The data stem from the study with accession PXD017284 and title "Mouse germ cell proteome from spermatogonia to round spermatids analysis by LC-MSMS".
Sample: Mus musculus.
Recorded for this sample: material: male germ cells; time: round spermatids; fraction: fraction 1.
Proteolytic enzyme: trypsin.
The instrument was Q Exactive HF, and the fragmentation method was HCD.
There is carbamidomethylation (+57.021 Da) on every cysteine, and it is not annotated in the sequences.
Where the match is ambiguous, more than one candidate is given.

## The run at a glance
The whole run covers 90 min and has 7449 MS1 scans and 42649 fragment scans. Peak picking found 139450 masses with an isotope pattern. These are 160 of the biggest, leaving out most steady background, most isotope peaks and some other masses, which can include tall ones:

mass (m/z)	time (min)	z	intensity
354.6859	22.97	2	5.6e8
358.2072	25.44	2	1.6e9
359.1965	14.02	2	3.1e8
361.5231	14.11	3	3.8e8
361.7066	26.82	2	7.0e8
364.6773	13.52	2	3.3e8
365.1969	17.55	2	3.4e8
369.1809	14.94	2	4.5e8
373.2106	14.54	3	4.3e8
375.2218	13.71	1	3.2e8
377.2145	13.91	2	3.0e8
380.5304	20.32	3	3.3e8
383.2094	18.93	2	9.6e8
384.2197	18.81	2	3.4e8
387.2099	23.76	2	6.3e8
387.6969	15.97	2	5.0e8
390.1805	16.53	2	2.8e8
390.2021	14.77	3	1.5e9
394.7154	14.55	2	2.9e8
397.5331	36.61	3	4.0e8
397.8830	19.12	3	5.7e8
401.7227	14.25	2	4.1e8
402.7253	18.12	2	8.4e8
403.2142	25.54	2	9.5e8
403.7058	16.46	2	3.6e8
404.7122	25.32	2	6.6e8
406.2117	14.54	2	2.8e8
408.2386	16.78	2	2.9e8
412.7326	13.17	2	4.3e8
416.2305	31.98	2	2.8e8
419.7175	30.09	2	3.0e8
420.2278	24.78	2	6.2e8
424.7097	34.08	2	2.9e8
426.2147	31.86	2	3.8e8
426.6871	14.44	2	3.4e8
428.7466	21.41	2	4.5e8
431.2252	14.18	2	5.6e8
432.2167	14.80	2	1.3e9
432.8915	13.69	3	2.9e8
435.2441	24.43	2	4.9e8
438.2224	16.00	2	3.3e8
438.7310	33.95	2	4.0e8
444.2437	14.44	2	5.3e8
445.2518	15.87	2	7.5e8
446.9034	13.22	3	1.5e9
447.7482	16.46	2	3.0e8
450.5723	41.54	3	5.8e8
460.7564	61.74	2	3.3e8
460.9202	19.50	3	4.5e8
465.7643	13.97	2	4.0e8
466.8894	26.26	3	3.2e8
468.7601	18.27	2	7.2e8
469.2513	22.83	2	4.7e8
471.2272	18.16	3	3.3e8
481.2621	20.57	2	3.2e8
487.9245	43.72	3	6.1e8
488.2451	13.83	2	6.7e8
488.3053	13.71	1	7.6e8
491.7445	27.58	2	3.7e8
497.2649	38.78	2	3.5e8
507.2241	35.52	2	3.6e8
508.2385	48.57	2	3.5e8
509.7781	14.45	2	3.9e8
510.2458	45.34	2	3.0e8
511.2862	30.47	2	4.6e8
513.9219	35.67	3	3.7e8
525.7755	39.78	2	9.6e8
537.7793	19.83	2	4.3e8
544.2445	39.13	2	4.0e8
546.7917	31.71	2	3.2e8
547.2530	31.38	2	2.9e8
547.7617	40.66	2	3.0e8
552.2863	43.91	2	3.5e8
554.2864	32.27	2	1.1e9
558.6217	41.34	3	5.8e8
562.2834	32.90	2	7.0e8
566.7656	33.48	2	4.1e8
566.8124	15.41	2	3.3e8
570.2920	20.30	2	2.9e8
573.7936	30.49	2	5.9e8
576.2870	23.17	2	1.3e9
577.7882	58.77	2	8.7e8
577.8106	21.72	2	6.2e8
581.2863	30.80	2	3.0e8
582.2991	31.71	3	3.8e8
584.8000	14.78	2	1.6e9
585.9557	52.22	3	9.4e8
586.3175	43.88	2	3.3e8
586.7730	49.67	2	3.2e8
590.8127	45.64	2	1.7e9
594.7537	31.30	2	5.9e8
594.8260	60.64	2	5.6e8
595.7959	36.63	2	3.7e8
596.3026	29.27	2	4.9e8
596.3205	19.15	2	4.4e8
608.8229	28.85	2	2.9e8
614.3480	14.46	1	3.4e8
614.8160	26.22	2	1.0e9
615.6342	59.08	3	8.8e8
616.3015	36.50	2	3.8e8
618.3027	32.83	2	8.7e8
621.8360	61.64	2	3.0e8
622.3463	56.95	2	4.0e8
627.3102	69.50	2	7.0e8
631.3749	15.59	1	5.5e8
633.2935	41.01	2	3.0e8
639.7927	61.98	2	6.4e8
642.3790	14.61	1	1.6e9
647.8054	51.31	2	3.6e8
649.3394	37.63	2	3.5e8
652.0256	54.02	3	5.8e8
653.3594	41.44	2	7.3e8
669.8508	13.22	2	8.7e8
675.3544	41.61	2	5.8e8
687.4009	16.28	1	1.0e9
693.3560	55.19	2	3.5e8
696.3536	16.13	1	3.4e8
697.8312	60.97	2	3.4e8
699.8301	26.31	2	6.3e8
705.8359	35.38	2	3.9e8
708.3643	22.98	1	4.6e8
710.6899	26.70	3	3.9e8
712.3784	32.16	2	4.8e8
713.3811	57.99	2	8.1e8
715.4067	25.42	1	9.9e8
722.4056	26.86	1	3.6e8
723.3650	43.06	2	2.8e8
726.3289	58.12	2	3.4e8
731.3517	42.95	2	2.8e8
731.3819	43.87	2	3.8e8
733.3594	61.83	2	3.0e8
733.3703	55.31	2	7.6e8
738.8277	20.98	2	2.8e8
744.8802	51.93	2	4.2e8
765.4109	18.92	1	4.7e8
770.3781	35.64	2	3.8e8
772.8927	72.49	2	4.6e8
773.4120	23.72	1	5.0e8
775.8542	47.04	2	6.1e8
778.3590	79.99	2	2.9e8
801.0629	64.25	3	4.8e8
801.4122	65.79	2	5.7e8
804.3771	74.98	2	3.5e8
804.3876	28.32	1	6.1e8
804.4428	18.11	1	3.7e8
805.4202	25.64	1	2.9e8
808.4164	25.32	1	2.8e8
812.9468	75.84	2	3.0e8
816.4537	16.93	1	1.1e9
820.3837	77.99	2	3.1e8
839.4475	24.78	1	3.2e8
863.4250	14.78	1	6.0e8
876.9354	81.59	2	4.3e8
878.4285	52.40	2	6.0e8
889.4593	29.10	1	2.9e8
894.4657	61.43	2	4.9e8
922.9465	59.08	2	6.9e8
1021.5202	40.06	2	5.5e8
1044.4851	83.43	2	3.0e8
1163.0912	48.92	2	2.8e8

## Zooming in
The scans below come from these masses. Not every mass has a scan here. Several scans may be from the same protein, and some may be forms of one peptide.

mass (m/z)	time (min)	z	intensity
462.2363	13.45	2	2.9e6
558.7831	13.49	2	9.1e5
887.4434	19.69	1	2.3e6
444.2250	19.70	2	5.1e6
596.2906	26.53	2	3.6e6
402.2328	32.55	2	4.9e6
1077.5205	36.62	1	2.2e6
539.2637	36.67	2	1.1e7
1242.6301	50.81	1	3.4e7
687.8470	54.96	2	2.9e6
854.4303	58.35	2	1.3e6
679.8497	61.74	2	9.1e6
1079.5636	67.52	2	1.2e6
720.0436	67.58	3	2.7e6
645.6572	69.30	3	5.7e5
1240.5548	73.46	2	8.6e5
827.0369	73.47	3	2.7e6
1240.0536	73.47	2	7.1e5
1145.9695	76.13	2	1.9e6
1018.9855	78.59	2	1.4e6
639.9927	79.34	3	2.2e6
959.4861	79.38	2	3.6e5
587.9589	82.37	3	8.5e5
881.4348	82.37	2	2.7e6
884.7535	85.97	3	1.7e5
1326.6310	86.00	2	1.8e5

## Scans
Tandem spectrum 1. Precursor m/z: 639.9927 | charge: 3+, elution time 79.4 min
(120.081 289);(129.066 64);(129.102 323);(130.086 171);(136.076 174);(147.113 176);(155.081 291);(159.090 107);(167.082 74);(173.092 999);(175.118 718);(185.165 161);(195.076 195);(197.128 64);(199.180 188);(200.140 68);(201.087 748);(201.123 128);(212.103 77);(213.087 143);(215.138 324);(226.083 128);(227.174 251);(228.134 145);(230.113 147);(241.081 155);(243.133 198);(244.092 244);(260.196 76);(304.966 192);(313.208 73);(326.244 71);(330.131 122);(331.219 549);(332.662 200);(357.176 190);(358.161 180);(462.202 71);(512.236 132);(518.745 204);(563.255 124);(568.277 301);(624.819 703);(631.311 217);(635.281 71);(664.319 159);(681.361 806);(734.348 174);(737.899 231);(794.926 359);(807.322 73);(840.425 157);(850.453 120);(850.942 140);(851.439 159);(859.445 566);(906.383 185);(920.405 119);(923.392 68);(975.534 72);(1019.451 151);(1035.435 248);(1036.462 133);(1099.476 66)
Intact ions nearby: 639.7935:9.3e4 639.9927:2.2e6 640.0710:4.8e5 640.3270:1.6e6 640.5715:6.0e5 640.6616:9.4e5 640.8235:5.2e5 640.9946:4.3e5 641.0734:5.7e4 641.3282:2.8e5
Assignments:
mz,ion
175.118,y1 +R
331.219,y2 +R
664.319,y5 +MSD
332.662,y5++
923.392,y8 +GSD
462.202,y8++
518.745,y9++ +L
568.277,y10++ +V
624.819,y11++ +L
681.361,y12++ +L
737.899,y13++ +L
794.926,y14++ +N
859.445,y15++ +E
201.087,b2 +AE
330.131,b3 +E
313.208,y2-H2O
1019.451,y9-NH3
173.092,a2
199.180,int(LL-CO)
200.140,int(NL-CO)
226.083,int(EN-H2O)
227.174,int(LL)
228.134,int(NL)
244.092,int(EN)
326.244,int(LLV)
357.176,int(ENL)
What it could be: {"AEENLLLVLGSDMSDRR": "99%"}
Protein: Conserved oligomeric Golgi complex subunit 4 (Cog4, Q8R1U1)

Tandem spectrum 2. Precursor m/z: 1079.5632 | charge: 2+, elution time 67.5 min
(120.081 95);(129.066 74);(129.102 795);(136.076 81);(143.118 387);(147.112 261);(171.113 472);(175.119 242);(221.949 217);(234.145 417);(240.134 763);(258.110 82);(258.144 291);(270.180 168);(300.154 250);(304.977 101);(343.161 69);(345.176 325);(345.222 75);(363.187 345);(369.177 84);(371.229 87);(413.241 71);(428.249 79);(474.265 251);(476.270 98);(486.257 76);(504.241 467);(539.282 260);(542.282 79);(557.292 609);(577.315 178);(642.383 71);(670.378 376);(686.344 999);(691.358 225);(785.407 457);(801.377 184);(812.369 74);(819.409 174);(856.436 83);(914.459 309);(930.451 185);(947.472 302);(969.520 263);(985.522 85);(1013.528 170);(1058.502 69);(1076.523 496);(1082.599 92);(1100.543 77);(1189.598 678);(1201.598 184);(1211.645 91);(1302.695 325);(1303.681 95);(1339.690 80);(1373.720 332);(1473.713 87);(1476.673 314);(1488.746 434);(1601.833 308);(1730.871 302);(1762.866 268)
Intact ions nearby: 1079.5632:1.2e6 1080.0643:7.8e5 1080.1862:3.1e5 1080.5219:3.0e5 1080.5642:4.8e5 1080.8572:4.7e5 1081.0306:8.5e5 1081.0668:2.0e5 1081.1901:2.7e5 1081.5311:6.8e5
Assignments:
mz,ion
147.112,y1 +K
234.145,y2 +S
363.187,y3 +E
476.270,y4 +I
577.315,y5 +T
691.358,y6 +N
819.409,y7 +Q
947.472,y8 +Q
1076.523,y9 +E
1189.598,y10 +L
1302.695,y11 +L
1373.720,y12 +A
1488.746,y13 +D
1601.833,y14 +L
1730.871,y15 +E
171.113,b2 +AV
300.154,b3 +E
428.249,b4 +K
557.292,b5 +E
670.378,b6 +L
785.407,b7 +D
856.436,b8 +A
969.520,b9 +L
1082.599,b10 +L
1211.645,b11 +E
1339.690,b12 +Q
129.102,y1-H2O
345.176,y3-H2O
930.451,y8-NH3
1058.502,y9-H2O
539.282,b5-H2O
143.118,a2
642.383,a6
240.134,int(EK-H2O)
258.144,int(EK)
371.229,int(KEL)
413.241,int(LDAL)
What it could be: {"AVEKELDALLEQQNTIESK": "99%"}
Protein: Conserved oligomeric Golgi complex subunit 4 (Cog4, Q8R1U1)

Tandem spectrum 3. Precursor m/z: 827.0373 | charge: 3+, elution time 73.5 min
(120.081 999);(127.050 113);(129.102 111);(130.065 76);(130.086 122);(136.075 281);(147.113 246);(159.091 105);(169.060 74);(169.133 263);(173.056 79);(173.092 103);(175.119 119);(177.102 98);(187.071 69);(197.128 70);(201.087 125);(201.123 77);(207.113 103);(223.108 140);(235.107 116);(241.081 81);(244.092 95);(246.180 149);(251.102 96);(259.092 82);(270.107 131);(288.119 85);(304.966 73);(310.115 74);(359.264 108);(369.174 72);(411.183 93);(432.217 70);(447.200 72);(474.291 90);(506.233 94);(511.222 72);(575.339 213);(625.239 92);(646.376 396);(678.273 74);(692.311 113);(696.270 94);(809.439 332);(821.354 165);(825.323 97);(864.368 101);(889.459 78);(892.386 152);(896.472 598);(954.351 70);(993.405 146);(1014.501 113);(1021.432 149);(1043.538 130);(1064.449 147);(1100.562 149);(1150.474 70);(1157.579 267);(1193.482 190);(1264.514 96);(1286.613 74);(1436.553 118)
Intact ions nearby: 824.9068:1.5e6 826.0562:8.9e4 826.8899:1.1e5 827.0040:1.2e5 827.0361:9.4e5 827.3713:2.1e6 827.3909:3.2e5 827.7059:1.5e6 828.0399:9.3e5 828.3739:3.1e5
Assignments:
mz,ion
147.113,y1 +K
246.180,y2 +V
359.264,y3 +L
474.291,y4 +D
575.339,y5 +T
646.376,y6 +A
809.439,y7 +Y
896.472,y8 +S
1043.538,y9 +F
1100.562,y10 +G
1157.579,y11 +G
1286.613,y12 +E
173.056,b2 +GD
270.107,b3 +P
369.174,b4 +V
864.368,b8
993.405,b9 +E
1064.449,b10 +A
1193.482,b11 +E
129.102,y1-H2O
130.086,y1-NH3
821.354,precursor-NH3+++
169.060,int(EG-H2O)
169.133,int(PV-CO)
173.092,int(AT)
187.071,int(EG)
197.128,int(PV)
201.087,int(EA)
207.113,int(FS-CO)
223.108,int(SY-CO)
235.107,int(FS)
241.081,int(EE-H2O)
244.092,int(EGG)
251.102,int(SY)
259.092,int(EE)
288.119,int(ATD)
310.115,int(GDH)
506.233,int(PVGDH)
692.311,int(PVGDHW)
120.081,Imm-F
136.075,Imm-Y
159.091,Imm-W
What it could be: {"GDPVGDHWEAEEGGFSYATDLVK": "99%"}
Protein: Methylenetetrahydrofolate reductase (NADPH) (Mthfr, Q9WU20)

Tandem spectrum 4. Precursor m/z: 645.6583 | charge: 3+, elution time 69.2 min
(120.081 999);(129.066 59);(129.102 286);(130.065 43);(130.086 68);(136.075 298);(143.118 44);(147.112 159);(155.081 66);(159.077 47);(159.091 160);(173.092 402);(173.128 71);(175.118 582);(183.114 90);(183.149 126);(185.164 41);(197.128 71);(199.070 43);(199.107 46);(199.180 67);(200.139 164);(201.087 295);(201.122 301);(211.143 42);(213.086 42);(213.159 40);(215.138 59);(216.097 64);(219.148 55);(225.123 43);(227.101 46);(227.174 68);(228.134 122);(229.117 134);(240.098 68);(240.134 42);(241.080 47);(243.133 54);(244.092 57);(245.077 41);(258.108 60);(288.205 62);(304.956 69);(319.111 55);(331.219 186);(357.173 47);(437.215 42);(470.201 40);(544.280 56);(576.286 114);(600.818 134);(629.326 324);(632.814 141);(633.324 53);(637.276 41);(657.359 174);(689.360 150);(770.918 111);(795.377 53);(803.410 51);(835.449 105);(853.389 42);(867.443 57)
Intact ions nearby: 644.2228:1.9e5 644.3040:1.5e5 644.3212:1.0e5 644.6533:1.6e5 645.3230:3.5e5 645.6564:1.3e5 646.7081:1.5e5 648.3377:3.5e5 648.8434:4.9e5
Assignments:
mz,ion
175.118,y1 +R
331.219,y2 +R
470.201,y8++
632.814,y11++ +LVL
689.360,y12++ +L
867.443,y15++ +ENL
201.087,b2 +AE
600.818,y11-CH4SO++
657.359,y12-CH4SO++
835.449,y15-CH4SO++
173.092,a2
357.173,int(ENL)
What it could be: {"AEENLLLVLGSDM(ox)SDRR picked at isotope +1": "90%"}
Protein: Conserved oligomeric Golgi complex subunit 4 (Cog4, Q8R1U1)

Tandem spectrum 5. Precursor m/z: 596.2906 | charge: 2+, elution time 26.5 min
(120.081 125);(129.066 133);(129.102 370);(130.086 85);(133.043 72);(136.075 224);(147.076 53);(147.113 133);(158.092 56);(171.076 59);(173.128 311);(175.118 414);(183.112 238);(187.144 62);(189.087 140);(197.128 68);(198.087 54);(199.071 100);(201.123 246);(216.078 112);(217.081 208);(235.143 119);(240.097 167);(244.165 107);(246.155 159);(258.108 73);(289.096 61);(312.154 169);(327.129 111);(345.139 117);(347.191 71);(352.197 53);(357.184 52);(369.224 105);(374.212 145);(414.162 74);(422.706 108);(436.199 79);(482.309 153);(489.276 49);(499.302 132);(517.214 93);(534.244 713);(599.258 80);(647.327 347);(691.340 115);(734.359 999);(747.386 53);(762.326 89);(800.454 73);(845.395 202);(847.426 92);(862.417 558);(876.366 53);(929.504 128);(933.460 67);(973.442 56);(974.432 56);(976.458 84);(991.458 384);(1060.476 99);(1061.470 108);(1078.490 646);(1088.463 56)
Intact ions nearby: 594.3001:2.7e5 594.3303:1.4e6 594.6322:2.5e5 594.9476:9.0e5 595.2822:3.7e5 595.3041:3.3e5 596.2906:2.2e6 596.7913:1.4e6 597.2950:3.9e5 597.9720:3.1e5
Assignments:
mz,ion
175.118,y1 +R
246.155,y2 +A
374.212,y3 +Q
534.244,y4 +C
647.327,y5 +I
734.359,y6 +S
862.417,y7 +Q
991.458,y8 +E
1078.490,y9 +S
201.123,b2 +IS
158.092,y1-NH3
357.184,y3-NH3
517.214,y4-NH3
845.395,y7-NH3
422.706,y7-H2O++
973.442,y8-H2O
974.432,y8-NH3
1060.476,y9-H2O
1061.470,y9-NH3
183.112,b2-H2O
312.154,b3-H2O
173.128,a2
189.087,int(SE-CO)
199.071,int(SE-H2O)
217.081,int(SE)
240.097,int(EQ-H2O)
258.108,int(EQ)
289.096,int(CQ)
327.129,int(SEQ-H2O)
345.139,int(SEQ)
133.043,Imm-C(cam)
What it could be: {"ISEQSICQAR": "99%"}
Protein: a variant or close relative of Protein enabled homolog (Enah, Q03173)

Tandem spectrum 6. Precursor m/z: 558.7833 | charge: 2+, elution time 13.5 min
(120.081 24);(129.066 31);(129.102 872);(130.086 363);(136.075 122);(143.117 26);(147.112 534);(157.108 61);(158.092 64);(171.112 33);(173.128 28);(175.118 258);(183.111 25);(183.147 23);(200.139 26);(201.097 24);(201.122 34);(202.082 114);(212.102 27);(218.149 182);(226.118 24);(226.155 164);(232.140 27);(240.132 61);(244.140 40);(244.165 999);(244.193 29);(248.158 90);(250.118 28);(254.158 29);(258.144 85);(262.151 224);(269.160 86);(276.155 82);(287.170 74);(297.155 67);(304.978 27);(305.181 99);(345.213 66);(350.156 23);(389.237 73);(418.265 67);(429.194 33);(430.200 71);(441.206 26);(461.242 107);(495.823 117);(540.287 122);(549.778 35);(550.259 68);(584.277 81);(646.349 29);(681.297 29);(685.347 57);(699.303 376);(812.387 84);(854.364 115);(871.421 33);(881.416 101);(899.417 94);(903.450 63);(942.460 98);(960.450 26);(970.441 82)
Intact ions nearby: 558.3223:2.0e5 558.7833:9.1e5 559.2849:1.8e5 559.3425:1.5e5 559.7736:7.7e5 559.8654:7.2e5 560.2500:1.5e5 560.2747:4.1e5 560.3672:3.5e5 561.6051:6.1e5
Assignments:
mz,ion
147.112,y1 +K
218.149,y2 +A
305.181,y3 +S
418.265,y4 +L
960.450,y10
254.158,b2 +RP
584.277,b6
699.303,b7 +D
350.156,b7++
812.387,b8 +L
899.417,b9 +S
129.102,y1-H2O
130.086,y1-NH3
200.139,y2-H2O
201.122,y2-NH3
287.170,y3-H2O
258.144,y5-H2O++
942.460,y10-H2O
681.297,b7-H2O
881.416,b9-H2O
441.206,b9-H2O++
871.421,a9
549.778,precursor-H2O++
What it could be: {"RPASGDDLSAK": "99%"}
Protein: DCN1-like protein 4 (Dcun1d4, Q8CCA0)

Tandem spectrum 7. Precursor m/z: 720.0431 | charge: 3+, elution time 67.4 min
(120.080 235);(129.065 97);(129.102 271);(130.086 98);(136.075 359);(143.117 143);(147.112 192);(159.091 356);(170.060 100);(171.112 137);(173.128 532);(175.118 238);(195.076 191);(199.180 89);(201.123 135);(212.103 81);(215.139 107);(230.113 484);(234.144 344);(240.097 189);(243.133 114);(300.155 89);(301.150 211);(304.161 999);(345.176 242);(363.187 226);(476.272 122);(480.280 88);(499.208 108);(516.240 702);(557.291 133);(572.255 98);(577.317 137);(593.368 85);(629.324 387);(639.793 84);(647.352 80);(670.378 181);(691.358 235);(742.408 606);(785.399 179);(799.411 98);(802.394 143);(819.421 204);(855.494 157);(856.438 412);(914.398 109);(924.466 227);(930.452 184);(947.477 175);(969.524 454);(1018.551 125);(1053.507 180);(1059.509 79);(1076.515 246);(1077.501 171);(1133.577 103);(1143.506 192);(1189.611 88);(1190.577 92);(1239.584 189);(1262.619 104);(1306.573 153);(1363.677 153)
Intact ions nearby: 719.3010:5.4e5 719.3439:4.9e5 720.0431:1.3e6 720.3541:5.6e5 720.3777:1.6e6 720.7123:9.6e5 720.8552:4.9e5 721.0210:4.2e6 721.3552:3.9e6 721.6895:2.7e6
Same neutral mass as scan 2, at another charge and at about the same time. Recurring here: that scan's y3, y4, y5, y6, y7, y8, y9 and y10.
Assignments:
mz,ion
147.112,y1 +K
234.144,y2 +S
363.187,y3 +E
476.272,y4 +I
577.317,y5 +T
691.358,y6 +N
819.421,y7 +Q
947.477,y8 +Q
1076.515,y9 +E
1189.611,y10 +L
171.112,b2 +AV
300.155,b3 +E
557.291,b5 +KE
670.378,b6 +L
785.399,b7 +D
856.438,b8 +A
969.524,b9 +L
129.102,y1-H2O
130.086,y1-NH3
345.176,y3-H2O
802.394,y7-NH3
930.452,y8-NH3
143.117,a2
What it could be: {"AVEKELDALLEQQNTIESK": "99%"}
Protein: Conserved oligomeric Golgi complex subunit 4 (Cog4, Q8R1U1)
Likely interfering peptide: TQAVFNHTEDYILLPDER, charge 3, m/z 721.02; its peaks: y1 175.118, b2 230.113, b3 301.150, y2 304.161, y4 516.240, y5 629.324, y6 742.408, y7 855.494, y8 1018.551, y9 1133.577, b10 1143.506, y10 1262.619, b11 1306.573, y11 1363.677

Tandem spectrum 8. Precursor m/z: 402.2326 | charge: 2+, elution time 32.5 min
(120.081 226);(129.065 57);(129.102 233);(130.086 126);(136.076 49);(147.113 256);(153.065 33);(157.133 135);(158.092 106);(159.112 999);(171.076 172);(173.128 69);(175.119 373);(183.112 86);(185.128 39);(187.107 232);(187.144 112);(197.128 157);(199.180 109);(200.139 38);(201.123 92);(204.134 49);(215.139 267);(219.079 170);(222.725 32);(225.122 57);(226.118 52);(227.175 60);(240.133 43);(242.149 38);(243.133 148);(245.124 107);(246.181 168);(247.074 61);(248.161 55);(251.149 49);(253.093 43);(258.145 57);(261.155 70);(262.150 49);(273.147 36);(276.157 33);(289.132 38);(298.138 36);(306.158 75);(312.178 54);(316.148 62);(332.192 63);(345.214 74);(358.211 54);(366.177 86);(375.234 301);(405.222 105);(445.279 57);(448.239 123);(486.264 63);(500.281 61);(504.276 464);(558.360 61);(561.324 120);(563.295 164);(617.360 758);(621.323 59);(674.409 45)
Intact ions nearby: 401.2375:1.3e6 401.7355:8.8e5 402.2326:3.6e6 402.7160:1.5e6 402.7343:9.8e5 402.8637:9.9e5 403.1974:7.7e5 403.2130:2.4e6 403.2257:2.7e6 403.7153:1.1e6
Assignments:
mz,ion
175.119,y1 +R
262.150,y2 +S
375.234,y3 +L
504.276,y4 +E
617.360,y5 +I
187.107,b2 +SV
158.092,y1-NH3
245.124,y2-NH3
358.211,y3-NH3
486.264,y4-H2O
159.112,a2
173.128,int(LS-CO)
183.112,int(LS-H2O)
201.123,int(LS)
215.139,int(IE-CO)
225.122,int(IE-H2O)
243.133,int(IE)
What it could be: {"SVIELSR": "60%", "SVIEISR": "40%"}
The sequence fits with Ile and with Leu.
Protein: Conserved oligomeric Golgi complex subunit 4 (Cog4, Q8R1U1) (or a close relative)

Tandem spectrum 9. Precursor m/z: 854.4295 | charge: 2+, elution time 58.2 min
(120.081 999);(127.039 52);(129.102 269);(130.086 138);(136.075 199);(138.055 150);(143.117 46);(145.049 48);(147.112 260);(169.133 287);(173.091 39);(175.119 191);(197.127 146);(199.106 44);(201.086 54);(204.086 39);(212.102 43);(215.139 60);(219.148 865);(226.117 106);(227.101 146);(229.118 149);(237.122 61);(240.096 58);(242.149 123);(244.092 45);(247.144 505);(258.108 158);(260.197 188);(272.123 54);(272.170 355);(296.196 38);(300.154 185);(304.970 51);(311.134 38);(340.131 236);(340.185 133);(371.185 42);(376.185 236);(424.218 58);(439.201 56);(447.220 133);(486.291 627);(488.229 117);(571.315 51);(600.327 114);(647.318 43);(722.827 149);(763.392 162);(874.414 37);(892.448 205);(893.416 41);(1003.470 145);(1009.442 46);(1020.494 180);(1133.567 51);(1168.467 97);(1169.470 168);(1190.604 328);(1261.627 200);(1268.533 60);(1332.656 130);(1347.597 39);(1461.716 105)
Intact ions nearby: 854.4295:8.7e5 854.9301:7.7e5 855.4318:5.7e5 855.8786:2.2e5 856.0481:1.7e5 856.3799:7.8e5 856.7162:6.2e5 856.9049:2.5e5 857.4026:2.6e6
Assignments:
mz,ion
147.112,y1 +K
260.197,y2 +I
486.291,y4 +PE
600.327,y5 +N
763.392,y6 +Y
892.448,y7 +E
1020.494,y8 +Q
1133.567,y9 +L
1190.604,y10 +G
1261.627,y11 +A
1332.656,y12 +A
1461.716,y13 +E
247.144,b2 +FV
376.185,b3 +E
447.220,b4 +A
129.102,y1-H2O
130.086,y1-NH3
874.414,y7-H2O
1003.470,y8-NH3
219.148,a2
173.091,int(EA-CO)
199.106,int(PE-CO)
201.086,int(EA)
212.102,int(NP)
227.101,int(PE)
229.118,int(VE)
240.096,int(QE-H2O)
242.149,int(LQ)
258.108,int(QE)
272.123,int(EAA)
300.154,int(VEA)
340.185,int(PEI)
120.081,Imm-F
136.075,Imm-Y
What it could be: {"FVEAAGLQEYNPEIK": "99%"}
Protein: Sterile alpha motif domain-containing protein 15 (Samd15, F6XZJ7)

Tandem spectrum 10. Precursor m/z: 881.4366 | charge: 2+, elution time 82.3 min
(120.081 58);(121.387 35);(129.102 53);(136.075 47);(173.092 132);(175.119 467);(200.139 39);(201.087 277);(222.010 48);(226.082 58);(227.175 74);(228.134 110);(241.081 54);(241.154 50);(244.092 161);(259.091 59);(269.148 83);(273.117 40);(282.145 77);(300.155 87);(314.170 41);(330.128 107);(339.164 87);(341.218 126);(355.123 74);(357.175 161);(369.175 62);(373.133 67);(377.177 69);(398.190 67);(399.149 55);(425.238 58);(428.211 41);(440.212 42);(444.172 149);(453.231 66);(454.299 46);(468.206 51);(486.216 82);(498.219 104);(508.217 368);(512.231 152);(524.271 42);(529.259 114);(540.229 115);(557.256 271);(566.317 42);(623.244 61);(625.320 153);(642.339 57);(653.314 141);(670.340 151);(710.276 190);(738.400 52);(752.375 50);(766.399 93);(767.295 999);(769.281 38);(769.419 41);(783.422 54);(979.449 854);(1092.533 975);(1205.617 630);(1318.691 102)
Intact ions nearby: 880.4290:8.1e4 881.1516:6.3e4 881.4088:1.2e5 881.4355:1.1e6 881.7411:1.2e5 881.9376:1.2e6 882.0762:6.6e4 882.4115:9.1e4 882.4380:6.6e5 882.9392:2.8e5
Relative to scan 1, the neutral mass is about 156.10 Da lighter. The peaks in common include that scan's b2, b3 and y1. Moved by the same mass: that scan's y5 to 508.217 (y4 here), y8 to 767.295 (y7 here).
Assignments:
mz,ion
175.119,y1 +R
377.177,y3 +SD
508.217,y4 +M
623.244,y5 +D
710.276,y6 +S
767.295,y7 +G
979.449,y9 +VL
1092.533,y10 +L
1205.617,y11 +L
1318.691,y12 +L
201.087,b2 +AE
330.128,b3 +E
444.172,b4 +N
557.256,b5 +L
670.340,b6 +L
783.422,b7 +L
273.117,y2-NH3
540.229,b5-NH3
653.314,b6-NH3
766.399,b7-NH3
173.092,a2
529.259,a5
200.139,int(NL-CO)
226.082,int(EN-H2O)
227.175,int(LL)
228.134,int(NL)
241.081,int(EE-H2O)
244.092,int(EN)
259.091,int(EE)
339.164,int(ENL-H2O)
341.218,int(NLL)
355.123,int(EEN-H2O)
357.175,int(ENL)
373.133,int(EEN)
454.299,int(NLLL)
486.216,int(EENL)
What it could be: {"AEENLLLVLGSDMSDR": "99%"}
Protein: Conserved oligomeric Golgi complex subunit 4 (Cog4, Q8R1U1)

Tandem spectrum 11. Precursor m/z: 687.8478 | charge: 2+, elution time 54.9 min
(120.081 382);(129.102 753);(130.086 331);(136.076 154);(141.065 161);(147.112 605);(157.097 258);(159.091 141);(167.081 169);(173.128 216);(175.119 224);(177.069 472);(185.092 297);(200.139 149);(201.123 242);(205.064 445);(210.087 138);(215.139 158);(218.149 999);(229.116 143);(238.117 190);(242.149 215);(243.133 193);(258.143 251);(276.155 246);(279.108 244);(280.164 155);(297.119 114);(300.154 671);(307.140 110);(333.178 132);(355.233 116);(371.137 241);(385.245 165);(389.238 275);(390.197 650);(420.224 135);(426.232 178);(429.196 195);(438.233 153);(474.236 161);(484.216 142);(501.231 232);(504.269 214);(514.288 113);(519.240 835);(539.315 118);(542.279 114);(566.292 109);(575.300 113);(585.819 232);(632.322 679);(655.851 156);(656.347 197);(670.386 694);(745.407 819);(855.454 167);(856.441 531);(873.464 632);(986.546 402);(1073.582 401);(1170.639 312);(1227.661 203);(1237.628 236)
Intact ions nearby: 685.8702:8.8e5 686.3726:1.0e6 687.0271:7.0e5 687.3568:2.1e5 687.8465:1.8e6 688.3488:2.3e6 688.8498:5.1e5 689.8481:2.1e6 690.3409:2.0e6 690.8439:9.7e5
Assignments:
mz,ion
147.112,y1 +K
218.149,y2 +A
333.178,y3 +D
390.197,y4 +G
519.240,y5 +E
632.322,y6 +I
745.407,y7 +L
873.464,y8 +Q
986.546,y9 +L
1073.582,y10 +S
1170.639,y11 +P
585.819,y11++
1227.661,y12 +G
205.064,b2 +M(ox)G
129.102,y1-H2O
130.086,y1-NH3
200.139,y2-H2O
201.123,y2-NH3
501.231,y5-H2O
855.454,y8-H2O
856.441,y8-NH3
141.065,b2-CH4SO
238.117,b3-CH4SO
371.137,b4-H2O
438.233,b5-CH4SO
484.216,b5-H2O
566.292,b6-CH4SO
177.069,a2
655.851,precursor-CH4SO++
157.097,int(PS-CO)
167.081,int(PS-H2O)
185.092,int(PS)
215.139,int(IE-CO)
242.149,int(LQ)
243.133,int(IE)
300.154,int(IEG)
355.233,int(LQL)
426.232,int(PSLQ)
539.315,int(PSLQL)
656.347,precursor-CH4SO++ isotope
What it could be: {"M(ox)GPSLQLIEGDAK": "99%"}
Protein: Conserved oligomeric Golgi complex subunit 4 (Cog4, Q8R1U1)

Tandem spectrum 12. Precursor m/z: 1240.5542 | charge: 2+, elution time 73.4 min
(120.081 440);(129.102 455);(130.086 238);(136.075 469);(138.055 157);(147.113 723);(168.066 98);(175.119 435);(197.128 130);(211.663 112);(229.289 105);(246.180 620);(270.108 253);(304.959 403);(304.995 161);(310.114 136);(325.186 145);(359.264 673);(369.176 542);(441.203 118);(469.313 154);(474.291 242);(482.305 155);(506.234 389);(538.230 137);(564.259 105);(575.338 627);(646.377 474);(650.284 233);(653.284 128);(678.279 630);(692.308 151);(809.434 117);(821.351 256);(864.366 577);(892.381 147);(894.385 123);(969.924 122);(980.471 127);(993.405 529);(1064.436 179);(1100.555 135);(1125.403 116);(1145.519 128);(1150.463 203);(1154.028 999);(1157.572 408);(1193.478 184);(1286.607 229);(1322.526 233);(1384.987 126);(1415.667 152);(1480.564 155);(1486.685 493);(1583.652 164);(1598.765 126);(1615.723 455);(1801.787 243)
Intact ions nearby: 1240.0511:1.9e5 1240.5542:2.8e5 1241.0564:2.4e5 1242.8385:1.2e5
Assignments:
mz,ion
147.113,y1 +K
246.180,y2 +V
359.264,y3 +L
474.291,y4 +D
575.338,y5 +T
646.377,y6 +A
809.434,y7 +Y
1100.555,y10 +GFS
1157.572,y11 +G
1286.607,y12 +E
1415.667,y13 +E
1486.685,y14 +A
1615.723,y15 +E
1154.028,y21++
270.108,b3 +GDP
369.176,b4 +V
678.279,b7 +GDH
864.366,b8 +W
993.405,b9 +E
1064.436,b10 +A
1193.478,b11 +E
1322.526,b12 +E
1583.652,b15 +GGF
129.102,y1-H2O
130.086,y1-NH3
1145.519,y21-NH3++
650.284,a7
197.128,int(PV)
310.114,int(GDH)
506.234,int(PVGDH)
692.308,int(PVGDHW)
120.081,Imm-F
136.075,Imm-Y
What it could be: {"GDPVGDHWEAEEGGFSYATDLVK picked at isotope +1": "99%"}
Protein: Methylenetetrahydrofolate reductase (NADPH) (Mthfr, Q9WU20)

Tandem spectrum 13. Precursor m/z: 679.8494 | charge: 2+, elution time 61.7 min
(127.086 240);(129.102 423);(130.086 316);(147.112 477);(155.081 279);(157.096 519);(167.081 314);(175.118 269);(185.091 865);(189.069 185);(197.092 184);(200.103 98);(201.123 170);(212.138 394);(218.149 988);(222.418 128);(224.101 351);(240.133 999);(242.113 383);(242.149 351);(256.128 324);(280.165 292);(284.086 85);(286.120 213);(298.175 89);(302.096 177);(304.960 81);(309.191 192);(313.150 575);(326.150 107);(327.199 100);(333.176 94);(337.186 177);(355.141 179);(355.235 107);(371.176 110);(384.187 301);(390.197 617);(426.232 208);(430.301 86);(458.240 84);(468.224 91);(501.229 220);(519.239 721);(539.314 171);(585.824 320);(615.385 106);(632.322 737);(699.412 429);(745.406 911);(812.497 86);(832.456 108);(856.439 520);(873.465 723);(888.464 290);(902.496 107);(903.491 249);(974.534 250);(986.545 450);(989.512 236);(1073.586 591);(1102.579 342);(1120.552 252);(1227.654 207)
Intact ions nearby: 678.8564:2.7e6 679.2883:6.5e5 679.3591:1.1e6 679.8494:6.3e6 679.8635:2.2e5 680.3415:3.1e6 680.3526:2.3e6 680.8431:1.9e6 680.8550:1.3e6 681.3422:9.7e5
Compared with scan 11, the neutral mass is about 16.00 Da lighter. The peaks in common include that scan's y5, y6, y7, y8, y9, y10, y11++ and y12. Shifted by that mass: scan 11's b2 to 189.069.
Assignments:
mz,ion
147.112,y1 +K
218.149,y2 +A
333.176,y3 +D
390.197,y4 +G
519.239,y5 +E
632.322,y6 +I
745.406,y7 +L
873.465,y8 +Q
986.545,y9 +L
1073.586,y10 +S
585.824,y11++ +P
1227.654,y12 +G
189.069,b2 +MG
286.120,b3 +P
129.102,y1-H2O
130.086,y1-NH3
201.123,y2-NH3
501.229,y5-H2O
856.439,y8-NH3
355.141,b4-H2O
468.224,b5-H2O
127.086,int(GP-CO)
155.081,int(GP)
157.096,int(PS-CO)
167.081,int(PS-H2O)
185.091,int(PS)
224.101,int(GPS-H2O)
242.113,int(GPS)
242.149,int(LQ)
280.165,int(PSL-H2O)
284.086,int(EGD-H2O)
298.175,int(PSL)
302.096,int(EGD)
355.235,int(LQL)
426.232,int(PSLQ)
539.314,int(PSLQL)
What it could be: {"MGPSLQLIEGDAK": "99%"}
Protein: Conserved oligomeric Golgi complex subunit 4 (Cog4, Q8R1U1)

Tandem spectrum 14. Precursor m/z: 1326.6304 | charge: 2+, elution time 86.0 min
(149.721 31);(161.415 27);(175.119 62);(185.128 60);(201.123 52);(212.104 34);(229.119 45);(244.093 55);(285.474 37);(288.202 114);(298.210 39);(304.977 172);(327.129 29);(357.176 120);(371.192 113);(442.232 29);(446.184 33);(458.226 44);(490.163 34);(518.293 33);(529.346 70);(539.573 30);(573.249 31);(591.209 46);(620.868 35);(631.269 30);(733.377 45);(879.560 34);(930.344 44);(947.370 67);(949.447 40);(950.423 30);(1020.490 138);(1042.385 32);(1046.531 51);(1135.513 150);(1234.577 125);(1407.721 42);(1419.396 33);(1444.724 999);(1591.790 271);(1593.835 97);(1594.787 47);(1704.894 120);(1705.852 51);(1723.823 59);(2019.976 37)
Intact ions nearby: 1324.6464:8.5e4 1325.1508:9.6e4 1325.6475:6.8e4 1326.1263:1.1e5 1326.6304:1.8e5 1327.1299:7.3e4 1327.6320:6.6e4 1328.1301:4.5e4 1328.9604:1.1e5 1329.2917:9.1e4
Assignments:
mz,ion
175.119,y1 +R
288.202,y2 +L
518.293,y4 +TE
733.377,y6 +SQ
949.447,y8 +SE
1020.490,y9 +A
1135.513,y10 +D
1234.577,y11 +V
1444.724,y13 +PI
1591.790,y14 +F
1704.894,y15 +L
229.119,b2 +DL
357.176,b3 +Q
458.226,b4 +T
573.249,b5 +D
947.370,b8 +MNE
930.344,b8-NH3
201.123,a2
244.093,int(NE)
446.184,int(ESQT)
What it could be: {"DLQTDMNELFPIVDASESQTELR picked at isotope +1": "99%"}
Protein: Sterile alpha motif domain-containing protein 15 (Samd15, F6XZJ7)

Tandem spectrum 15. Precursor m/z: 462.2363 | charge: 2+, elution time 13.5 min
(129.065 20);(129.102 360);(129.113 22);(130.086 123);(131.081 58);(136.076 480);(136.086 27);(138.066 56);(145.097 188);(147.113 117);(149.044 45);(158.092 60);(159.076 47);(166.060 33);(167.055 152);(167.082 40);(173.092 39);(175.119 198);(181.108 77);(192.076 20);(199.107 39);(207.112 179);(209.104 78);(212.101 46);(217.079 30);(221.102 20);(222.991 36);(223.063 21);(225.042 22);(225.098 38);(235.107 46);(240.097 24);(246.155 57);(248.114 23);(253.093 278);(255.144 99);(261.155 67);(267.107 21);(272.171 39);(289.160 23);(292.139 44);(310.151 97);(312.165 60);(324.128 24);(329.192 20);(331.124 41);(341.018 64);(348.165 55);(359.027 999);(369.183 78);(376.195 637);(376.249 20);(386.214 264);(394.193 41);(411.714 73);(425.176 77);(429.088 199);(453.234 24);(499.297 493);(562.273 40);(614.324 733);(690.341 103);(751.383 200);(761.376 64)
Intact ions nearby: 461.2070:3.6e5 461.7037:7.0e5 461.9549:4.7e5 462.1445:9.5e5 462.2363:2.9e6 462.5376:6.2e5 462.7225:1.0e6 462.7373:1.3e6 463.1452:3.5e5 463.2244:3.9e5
Assignments:
mz,ion
175.119,y1 +R
272.171,y2 +P
329.192,y3 +G
386.214,y4 +G
499.297,y5 +I
614.324,y6 +D
751.383,y7 +H
376.195,y7++
411.714,y8++ +A
173.092,b2 +TA
310.151,b3 +H
425.176,b4 +D
158.092,y1-NH3
255.144,y2-NH3
312.165,y3-NH3
292.139,b3-H2O
145.097,a2
453.234,precursor-H2O++
181.108,int(AH-CO)
209.104,int(AH)
212.101,int(GGP)
225.098,int(HD-CO)
253.093,int(HD)
324.128,int(AHD)
129.113,Imm-R
What it could be: {"TAHDIGGPR": "99%"}
Protein: Probable ATP-dependent RNA helicase DDX20 (Ddx20, Q9JJY4)

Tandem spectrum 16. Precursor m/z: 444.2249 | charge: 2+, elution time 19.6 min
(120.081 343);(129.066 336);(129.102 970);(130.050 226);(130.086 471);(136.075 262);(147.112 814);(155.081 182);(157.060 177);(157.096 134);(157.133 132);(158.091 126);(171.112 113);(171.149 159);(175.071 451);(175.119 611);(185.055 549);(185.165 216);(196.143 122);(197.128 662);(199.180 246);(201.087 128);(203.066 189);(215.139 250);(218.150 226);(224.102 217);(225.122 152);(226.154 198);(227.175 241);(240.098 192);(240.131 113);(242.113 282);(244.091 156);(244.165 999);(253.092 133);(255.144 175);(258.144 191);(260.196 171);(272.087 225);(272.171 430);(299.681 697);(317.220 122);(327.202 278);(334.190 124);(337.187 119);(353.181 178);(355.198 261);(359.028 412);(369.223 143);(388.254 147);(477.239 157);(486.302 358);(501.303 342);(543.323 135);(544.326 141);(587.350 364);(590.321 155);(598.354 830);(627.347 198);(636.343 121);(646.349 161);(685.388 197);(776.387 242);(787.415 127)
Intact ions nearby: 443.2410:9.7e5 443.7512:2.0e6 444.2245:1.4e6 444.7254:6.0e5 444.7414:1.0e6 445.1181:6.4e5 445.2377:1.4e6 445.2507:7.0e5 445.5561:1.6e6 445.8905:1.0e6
Assignments:
mz,ion
147.112,y1 +K
244.165,y2 +P
501.303,y5 +GSL
598.354,y6 +P
299.681,y6++
685.388,y7 +S
203.066,b2 +DS
129.102,y1-H2O
130.086,y1-NH3
226.154,y2-H2O
334.190,y7-H2O++
185.055,b2-H2O
272.087,b3-H2O
175.071,a2
224.102,int(SPG-H2O)
242.113,int(SPG)
258.144,int(GSL)
355.198,int(PGSL)
What it could be: {"DSSPGSLPK": "98%"}
Protein: Probable ATP-dependent RNA helicase DDX20 (Ddx20, Q9JJY4)

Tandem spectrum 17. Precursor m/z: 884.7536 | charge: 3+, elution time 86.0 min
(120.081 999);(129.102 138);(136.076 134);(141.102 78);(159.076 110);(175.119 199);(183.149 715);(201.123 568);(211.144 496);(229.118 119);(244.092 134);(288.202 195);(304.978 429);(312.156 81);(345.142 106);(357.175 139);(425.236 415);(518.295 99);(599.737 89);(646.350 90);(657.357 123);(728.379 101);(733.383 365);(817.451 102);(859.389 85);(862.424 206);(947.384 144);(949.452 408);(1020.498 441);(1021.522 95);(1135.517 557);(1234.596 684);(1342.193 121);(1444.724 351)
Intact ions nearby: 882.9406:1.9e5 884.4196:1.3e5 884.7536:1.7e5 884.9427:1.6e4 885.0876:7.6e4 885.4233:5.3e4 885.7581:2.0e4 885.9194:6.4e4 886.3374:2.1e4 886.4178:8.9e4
Assignments:
mz,ion
175.119,y1 +R
288.202,y2 +L
518.295,y4 +TE
646.350,y5 +Q
733.383,y6 +S
862.424,y7 +E
949.452,y8 +S
1020.498,y9 +A
1135.517,y10 +D
1234.596,y11 +V
1444.724,y13 +PI
229.118,b2 +DL
357.175,b3 +Q
947.384,b8
201.123,a2
159.076,int(AS)
183.149,int(PI-CO)
211.144,int(PI)
244.092,int(NE)
345.142,int(QTD)
425.236,int(PIVD)
120.081,Imm-F
What it could be: {"DLQTDMNELFPIVDASESQTELR picked at isotope +1": "99%"}
Protein: Sterile alpha motif domain-containing protein 15 (Samd15, F6XZJ7)

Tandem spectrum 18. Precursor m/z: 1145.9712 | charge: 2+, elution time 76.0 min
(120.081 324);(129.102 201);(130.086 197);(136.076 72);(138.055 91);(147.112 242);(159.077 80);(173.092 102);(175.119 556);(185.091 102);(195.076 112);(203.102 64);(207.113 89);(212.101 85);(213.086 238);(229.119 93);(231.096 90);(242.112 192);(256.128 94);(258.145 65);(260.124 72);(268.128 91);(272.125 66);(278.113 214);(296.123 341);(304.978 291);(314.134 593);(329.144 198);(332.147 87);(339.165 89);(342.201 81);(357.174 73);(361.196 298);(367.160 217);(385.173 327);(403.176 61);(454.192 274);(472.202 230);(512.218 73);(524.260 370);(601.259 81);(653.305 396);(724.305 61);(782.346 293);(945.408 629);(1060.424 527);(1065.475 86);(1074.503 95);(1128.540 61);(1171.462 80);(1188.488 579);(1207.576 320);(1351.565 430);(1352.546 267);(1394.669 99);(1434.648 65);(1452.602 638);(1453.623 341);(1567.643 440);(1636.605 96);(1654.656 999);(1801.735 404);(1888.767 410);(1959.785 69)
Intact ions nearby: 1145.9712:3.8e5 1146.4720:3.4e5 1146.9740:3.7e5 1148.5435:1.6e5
Assignments:
mz,ion
175.119,y1 +R
361.196,y2 +W
524.260,y3 +Y
653.305,y4 +E
782.346,y5 +E
945.408,y6 +Y
1060.424,y7 +D
1188.488,y8 +Q
1351.565,y9 +Y
1452.602,y10 +T
1567.643,y11 +D
1654.656,y12 +S
1801.735,y13 +F
1888.767,y14 +S
1959.785,y15 +A
231.096,b2 +ET
332.147,b3 +T
403.176,b4 +A
724.305,b7 +SFS
1171.462,y8-NH3
213.086,b2-H2O
314.134,b3-H2O
385.173,b4-H2O
472.202,b5-H2O
203.102,a2
159.077,int(AS)
173.092,int(TA)
242.112,int(TAS-H2O)
260.124,int(TAS)
120.081,Imm-F
136.076,Imm-Y
What it could be: {"ETTASFSDTYQDYEEYWR": "99%"}
Protein: Probable ATP-dependent RNA helicase DDX20 (Ddx20, Q9JJY4)

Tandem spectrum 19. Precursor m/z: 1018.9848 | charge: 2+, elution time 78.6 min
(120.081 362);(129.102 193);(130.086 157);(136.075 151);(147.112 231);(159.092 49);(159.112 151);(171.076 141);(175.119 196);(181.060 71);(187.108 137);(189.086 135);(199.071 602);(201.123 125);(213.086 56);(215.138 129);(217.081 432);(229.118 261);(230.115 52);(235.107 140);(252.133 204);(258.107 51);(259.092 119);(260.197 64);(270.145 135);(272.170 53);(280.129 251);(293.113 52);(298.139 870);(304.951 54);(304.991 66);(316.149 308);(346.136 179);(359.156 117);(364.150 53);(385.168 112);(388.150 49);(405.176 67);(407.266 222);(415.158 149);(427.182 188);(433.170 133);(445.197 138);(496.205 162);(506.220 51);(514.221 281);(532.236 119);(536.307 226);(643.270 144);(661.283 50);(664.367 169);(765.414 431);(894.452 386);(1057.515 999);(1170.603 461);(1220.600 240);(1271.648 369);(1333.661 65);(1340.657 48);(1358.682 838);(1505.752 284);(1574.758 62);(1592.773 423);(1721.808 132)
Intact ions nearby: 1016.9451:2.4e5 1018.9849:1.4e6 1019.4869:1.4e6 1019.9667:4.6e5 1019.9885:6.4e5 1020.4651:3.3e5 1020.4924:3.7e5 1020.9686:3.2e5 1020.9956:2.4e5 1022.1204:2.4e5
Assignments:
mz,ion
147.112,y1 +K
260.197,y2 +L
407.266,y3 +F
536.307,y4 +E
664.367,y5 +Q
765.414,y6 +T
894.452,y7 +E
1057.515,y8 +Y
1170.603,y9 +L
1271.648,y10 +T
1358.682,y11 +S
1505.752,y12 +F
1592.773,y13 +S
1721.808,y14 +E
217.081,b2 +ES
316.149,b3 +V
445.197,b4 +E
129.102,y1-H2O
130.086,y1-NH3
1340.657,y11-H2O
1574.758,y13-H2O
199.071,b2-H2O
298.139,b3-H2O
427.182,b4-H2O
661.283,b6-H2O
189.086,a2
159.112,int(SV-CO)
187.108,int(SV)
201.123,int(VE-CO)
215.138,int(TL)
229.118,int(VE)
230.115,int(TQ)
235.107,int(SF)
258.107,int(QE)
293.113,int(YE)
359.156,int(ETQ)
364.150,int(ESF)
405.176,int(QEF)
506.220,int(TQEF)
120.081,Imm-F
136.075,Imm-Y
What it could be: {"ESVESFSTLYETQEFLK": "99%"}
Protein: Sterile alpha motif domain-containing protein 15 (Samd15, F6XZJ7)

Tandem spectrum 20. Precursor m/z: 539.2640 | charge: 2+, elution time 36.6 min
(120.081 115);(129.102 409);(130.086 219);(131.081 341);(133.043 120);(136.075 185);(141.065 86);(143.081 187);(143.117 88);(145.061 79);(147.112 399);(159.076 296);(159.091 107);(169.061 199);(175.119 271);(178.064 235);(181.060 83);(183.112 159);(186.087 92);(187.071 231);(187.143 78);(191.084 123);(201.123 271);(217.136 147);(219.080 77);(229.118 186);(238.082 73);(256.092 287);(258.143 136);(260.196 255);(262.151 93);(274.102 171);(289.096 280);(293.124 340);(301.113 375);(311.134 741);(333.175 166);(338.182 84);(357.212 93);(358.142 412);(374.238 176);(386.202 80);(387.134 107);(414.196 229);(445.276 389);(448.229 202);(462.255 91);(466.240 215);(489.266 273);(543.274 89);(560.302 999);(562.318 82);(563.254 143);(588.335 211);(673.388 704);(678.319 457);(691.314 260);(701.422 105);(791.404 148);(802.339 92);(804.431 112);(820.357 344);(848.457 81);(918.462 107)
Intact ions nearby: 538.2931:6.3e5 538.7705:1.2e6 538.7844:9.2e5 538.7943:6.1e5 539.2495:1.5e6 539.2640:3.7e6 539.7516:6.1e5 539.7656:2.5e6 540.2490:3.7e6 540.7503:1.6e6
Assignments:
mz,ion
147.112,y1 +K
260.196,y2 +L
374.238,y3 +N
445.276,y4 +A
560.302,y5 +D
673.388,y6 +I
804.431,y7 +M
187.071,b2 +EG
274.102,b3 +S
129.102,y1-H2O
130.086,y1-NH3
357.212,y3-NH3
543.274,y5-NH3
169.061,b2-H2O
256.092,b3-H2O
387.134,b4-H2O
159.076,a2
301.113,int(DAN)
414.196,int(IDAN)
What it could be: {"EGSMIDANLK": "99%"}
Protein: Conserved oligomeric Golgi complex subunit 4 (Cog4, Q8R1U1)

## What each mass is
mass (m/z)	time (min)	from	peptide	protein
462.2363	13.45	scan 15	TAHDIGGPR	Ddx20
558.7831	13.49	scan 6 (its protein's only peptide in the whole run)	RPASGDDLSAK	Dcun1d4 (rests on one peptide)
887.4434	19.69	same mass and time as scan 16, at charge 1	DSSPGSLPK	Ddx20
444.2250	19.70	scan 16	DSSPGSLPK	Ddx20
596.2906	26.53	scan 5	ISEQSICQAR	a variant or close relative of Enah
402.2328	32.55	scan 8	SVIELSR (I or L uncertain)	Cog4 (or a close relative)
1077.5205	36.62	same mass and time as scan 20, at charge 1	EGSMIDANLK	Cog4
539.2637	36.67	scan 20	EGSMIDANLK	Cog4
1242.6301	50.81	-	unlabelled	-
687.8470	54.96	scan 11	M(ox)GPSLQLIEGDAK	Cog4
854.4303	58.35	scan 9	FVEAAGLQEYNPEIK	Samd15
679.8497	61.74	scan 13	MGPSLQLIEGDAK	Cog4
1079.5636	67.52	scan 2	AVEKELDALLEQQNTIESK	Cog4
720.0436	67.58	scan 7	AVEKELDALLEQQNTIESK	Cog4
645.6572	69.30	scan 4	AEENLLLVLGSDM(ox)SDRR picked at isotope +1	Cog4
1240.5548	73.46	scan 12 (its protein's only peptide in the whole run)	GDPVGDHWEAEEGGFSYATDLVK picked at isotope +1	Mthfr (rests on one peptide)
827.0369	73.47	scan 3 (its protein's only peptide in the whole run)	GDPVGDHWEAEEGGFSYATDLVK	Mthfr (rests on one peptide)
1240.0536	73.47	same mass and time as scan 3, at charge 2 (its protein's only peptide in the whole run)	GDPVGDHWEAEEGGFSYATDLVK	Mthfr (rests on one peptide)
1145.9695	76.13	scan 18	ETTASFSDTYQDYEEYWR	Ddx20
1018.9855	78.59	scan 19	ESVESFSTLYETQEFLK	Samd15
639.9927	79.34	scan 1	AEENLLLVLGSDMSDRR	Cog4
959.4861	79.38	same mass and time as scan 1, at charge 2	AEENLLLVLGSDMSDRR	Cog4
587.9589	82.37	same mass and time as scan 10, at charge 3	AEENLLLVLGSDMSDR	Cog4
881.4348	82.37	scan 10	AEENLLLVLGSDMSDR	Cog4
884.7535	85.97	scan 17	DLQTDMNELFPIVDASESQTELR picked at isotope +1	Samd15
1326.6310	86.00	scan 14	DLQTDMNELFPIVDASESQTELR picked at isotope +1	Samd15

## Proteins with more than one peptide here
- Scans 1, 2, 4, 7, 8, 10, 11, 13 and 20: 6 peptides of Conserved oligomeric Golgi complex subunit 4 (Cog4, Q8R1U1). These scans cover residues 55-73, 80-92, 167-173, 177-186 and 247-263 of its 785 residues. 1 of the peptides could also come from a close relative.
- Scans 9, 14, 17 and 19: 3 peptides of Sterile alpha motif domain-containing protein 15 (Samd15, F6XZJ7). These scans cover residues 411-450 and 582-596 of its 620 residues.
- Scans 15, 16 and 18: 3 peptides of Probable ATP-dependent RNA helicase DDX20 (Ddx20, Q9JJY4). These scans cover residues 43-51, 567-575 and 762-779 of its 825 residues.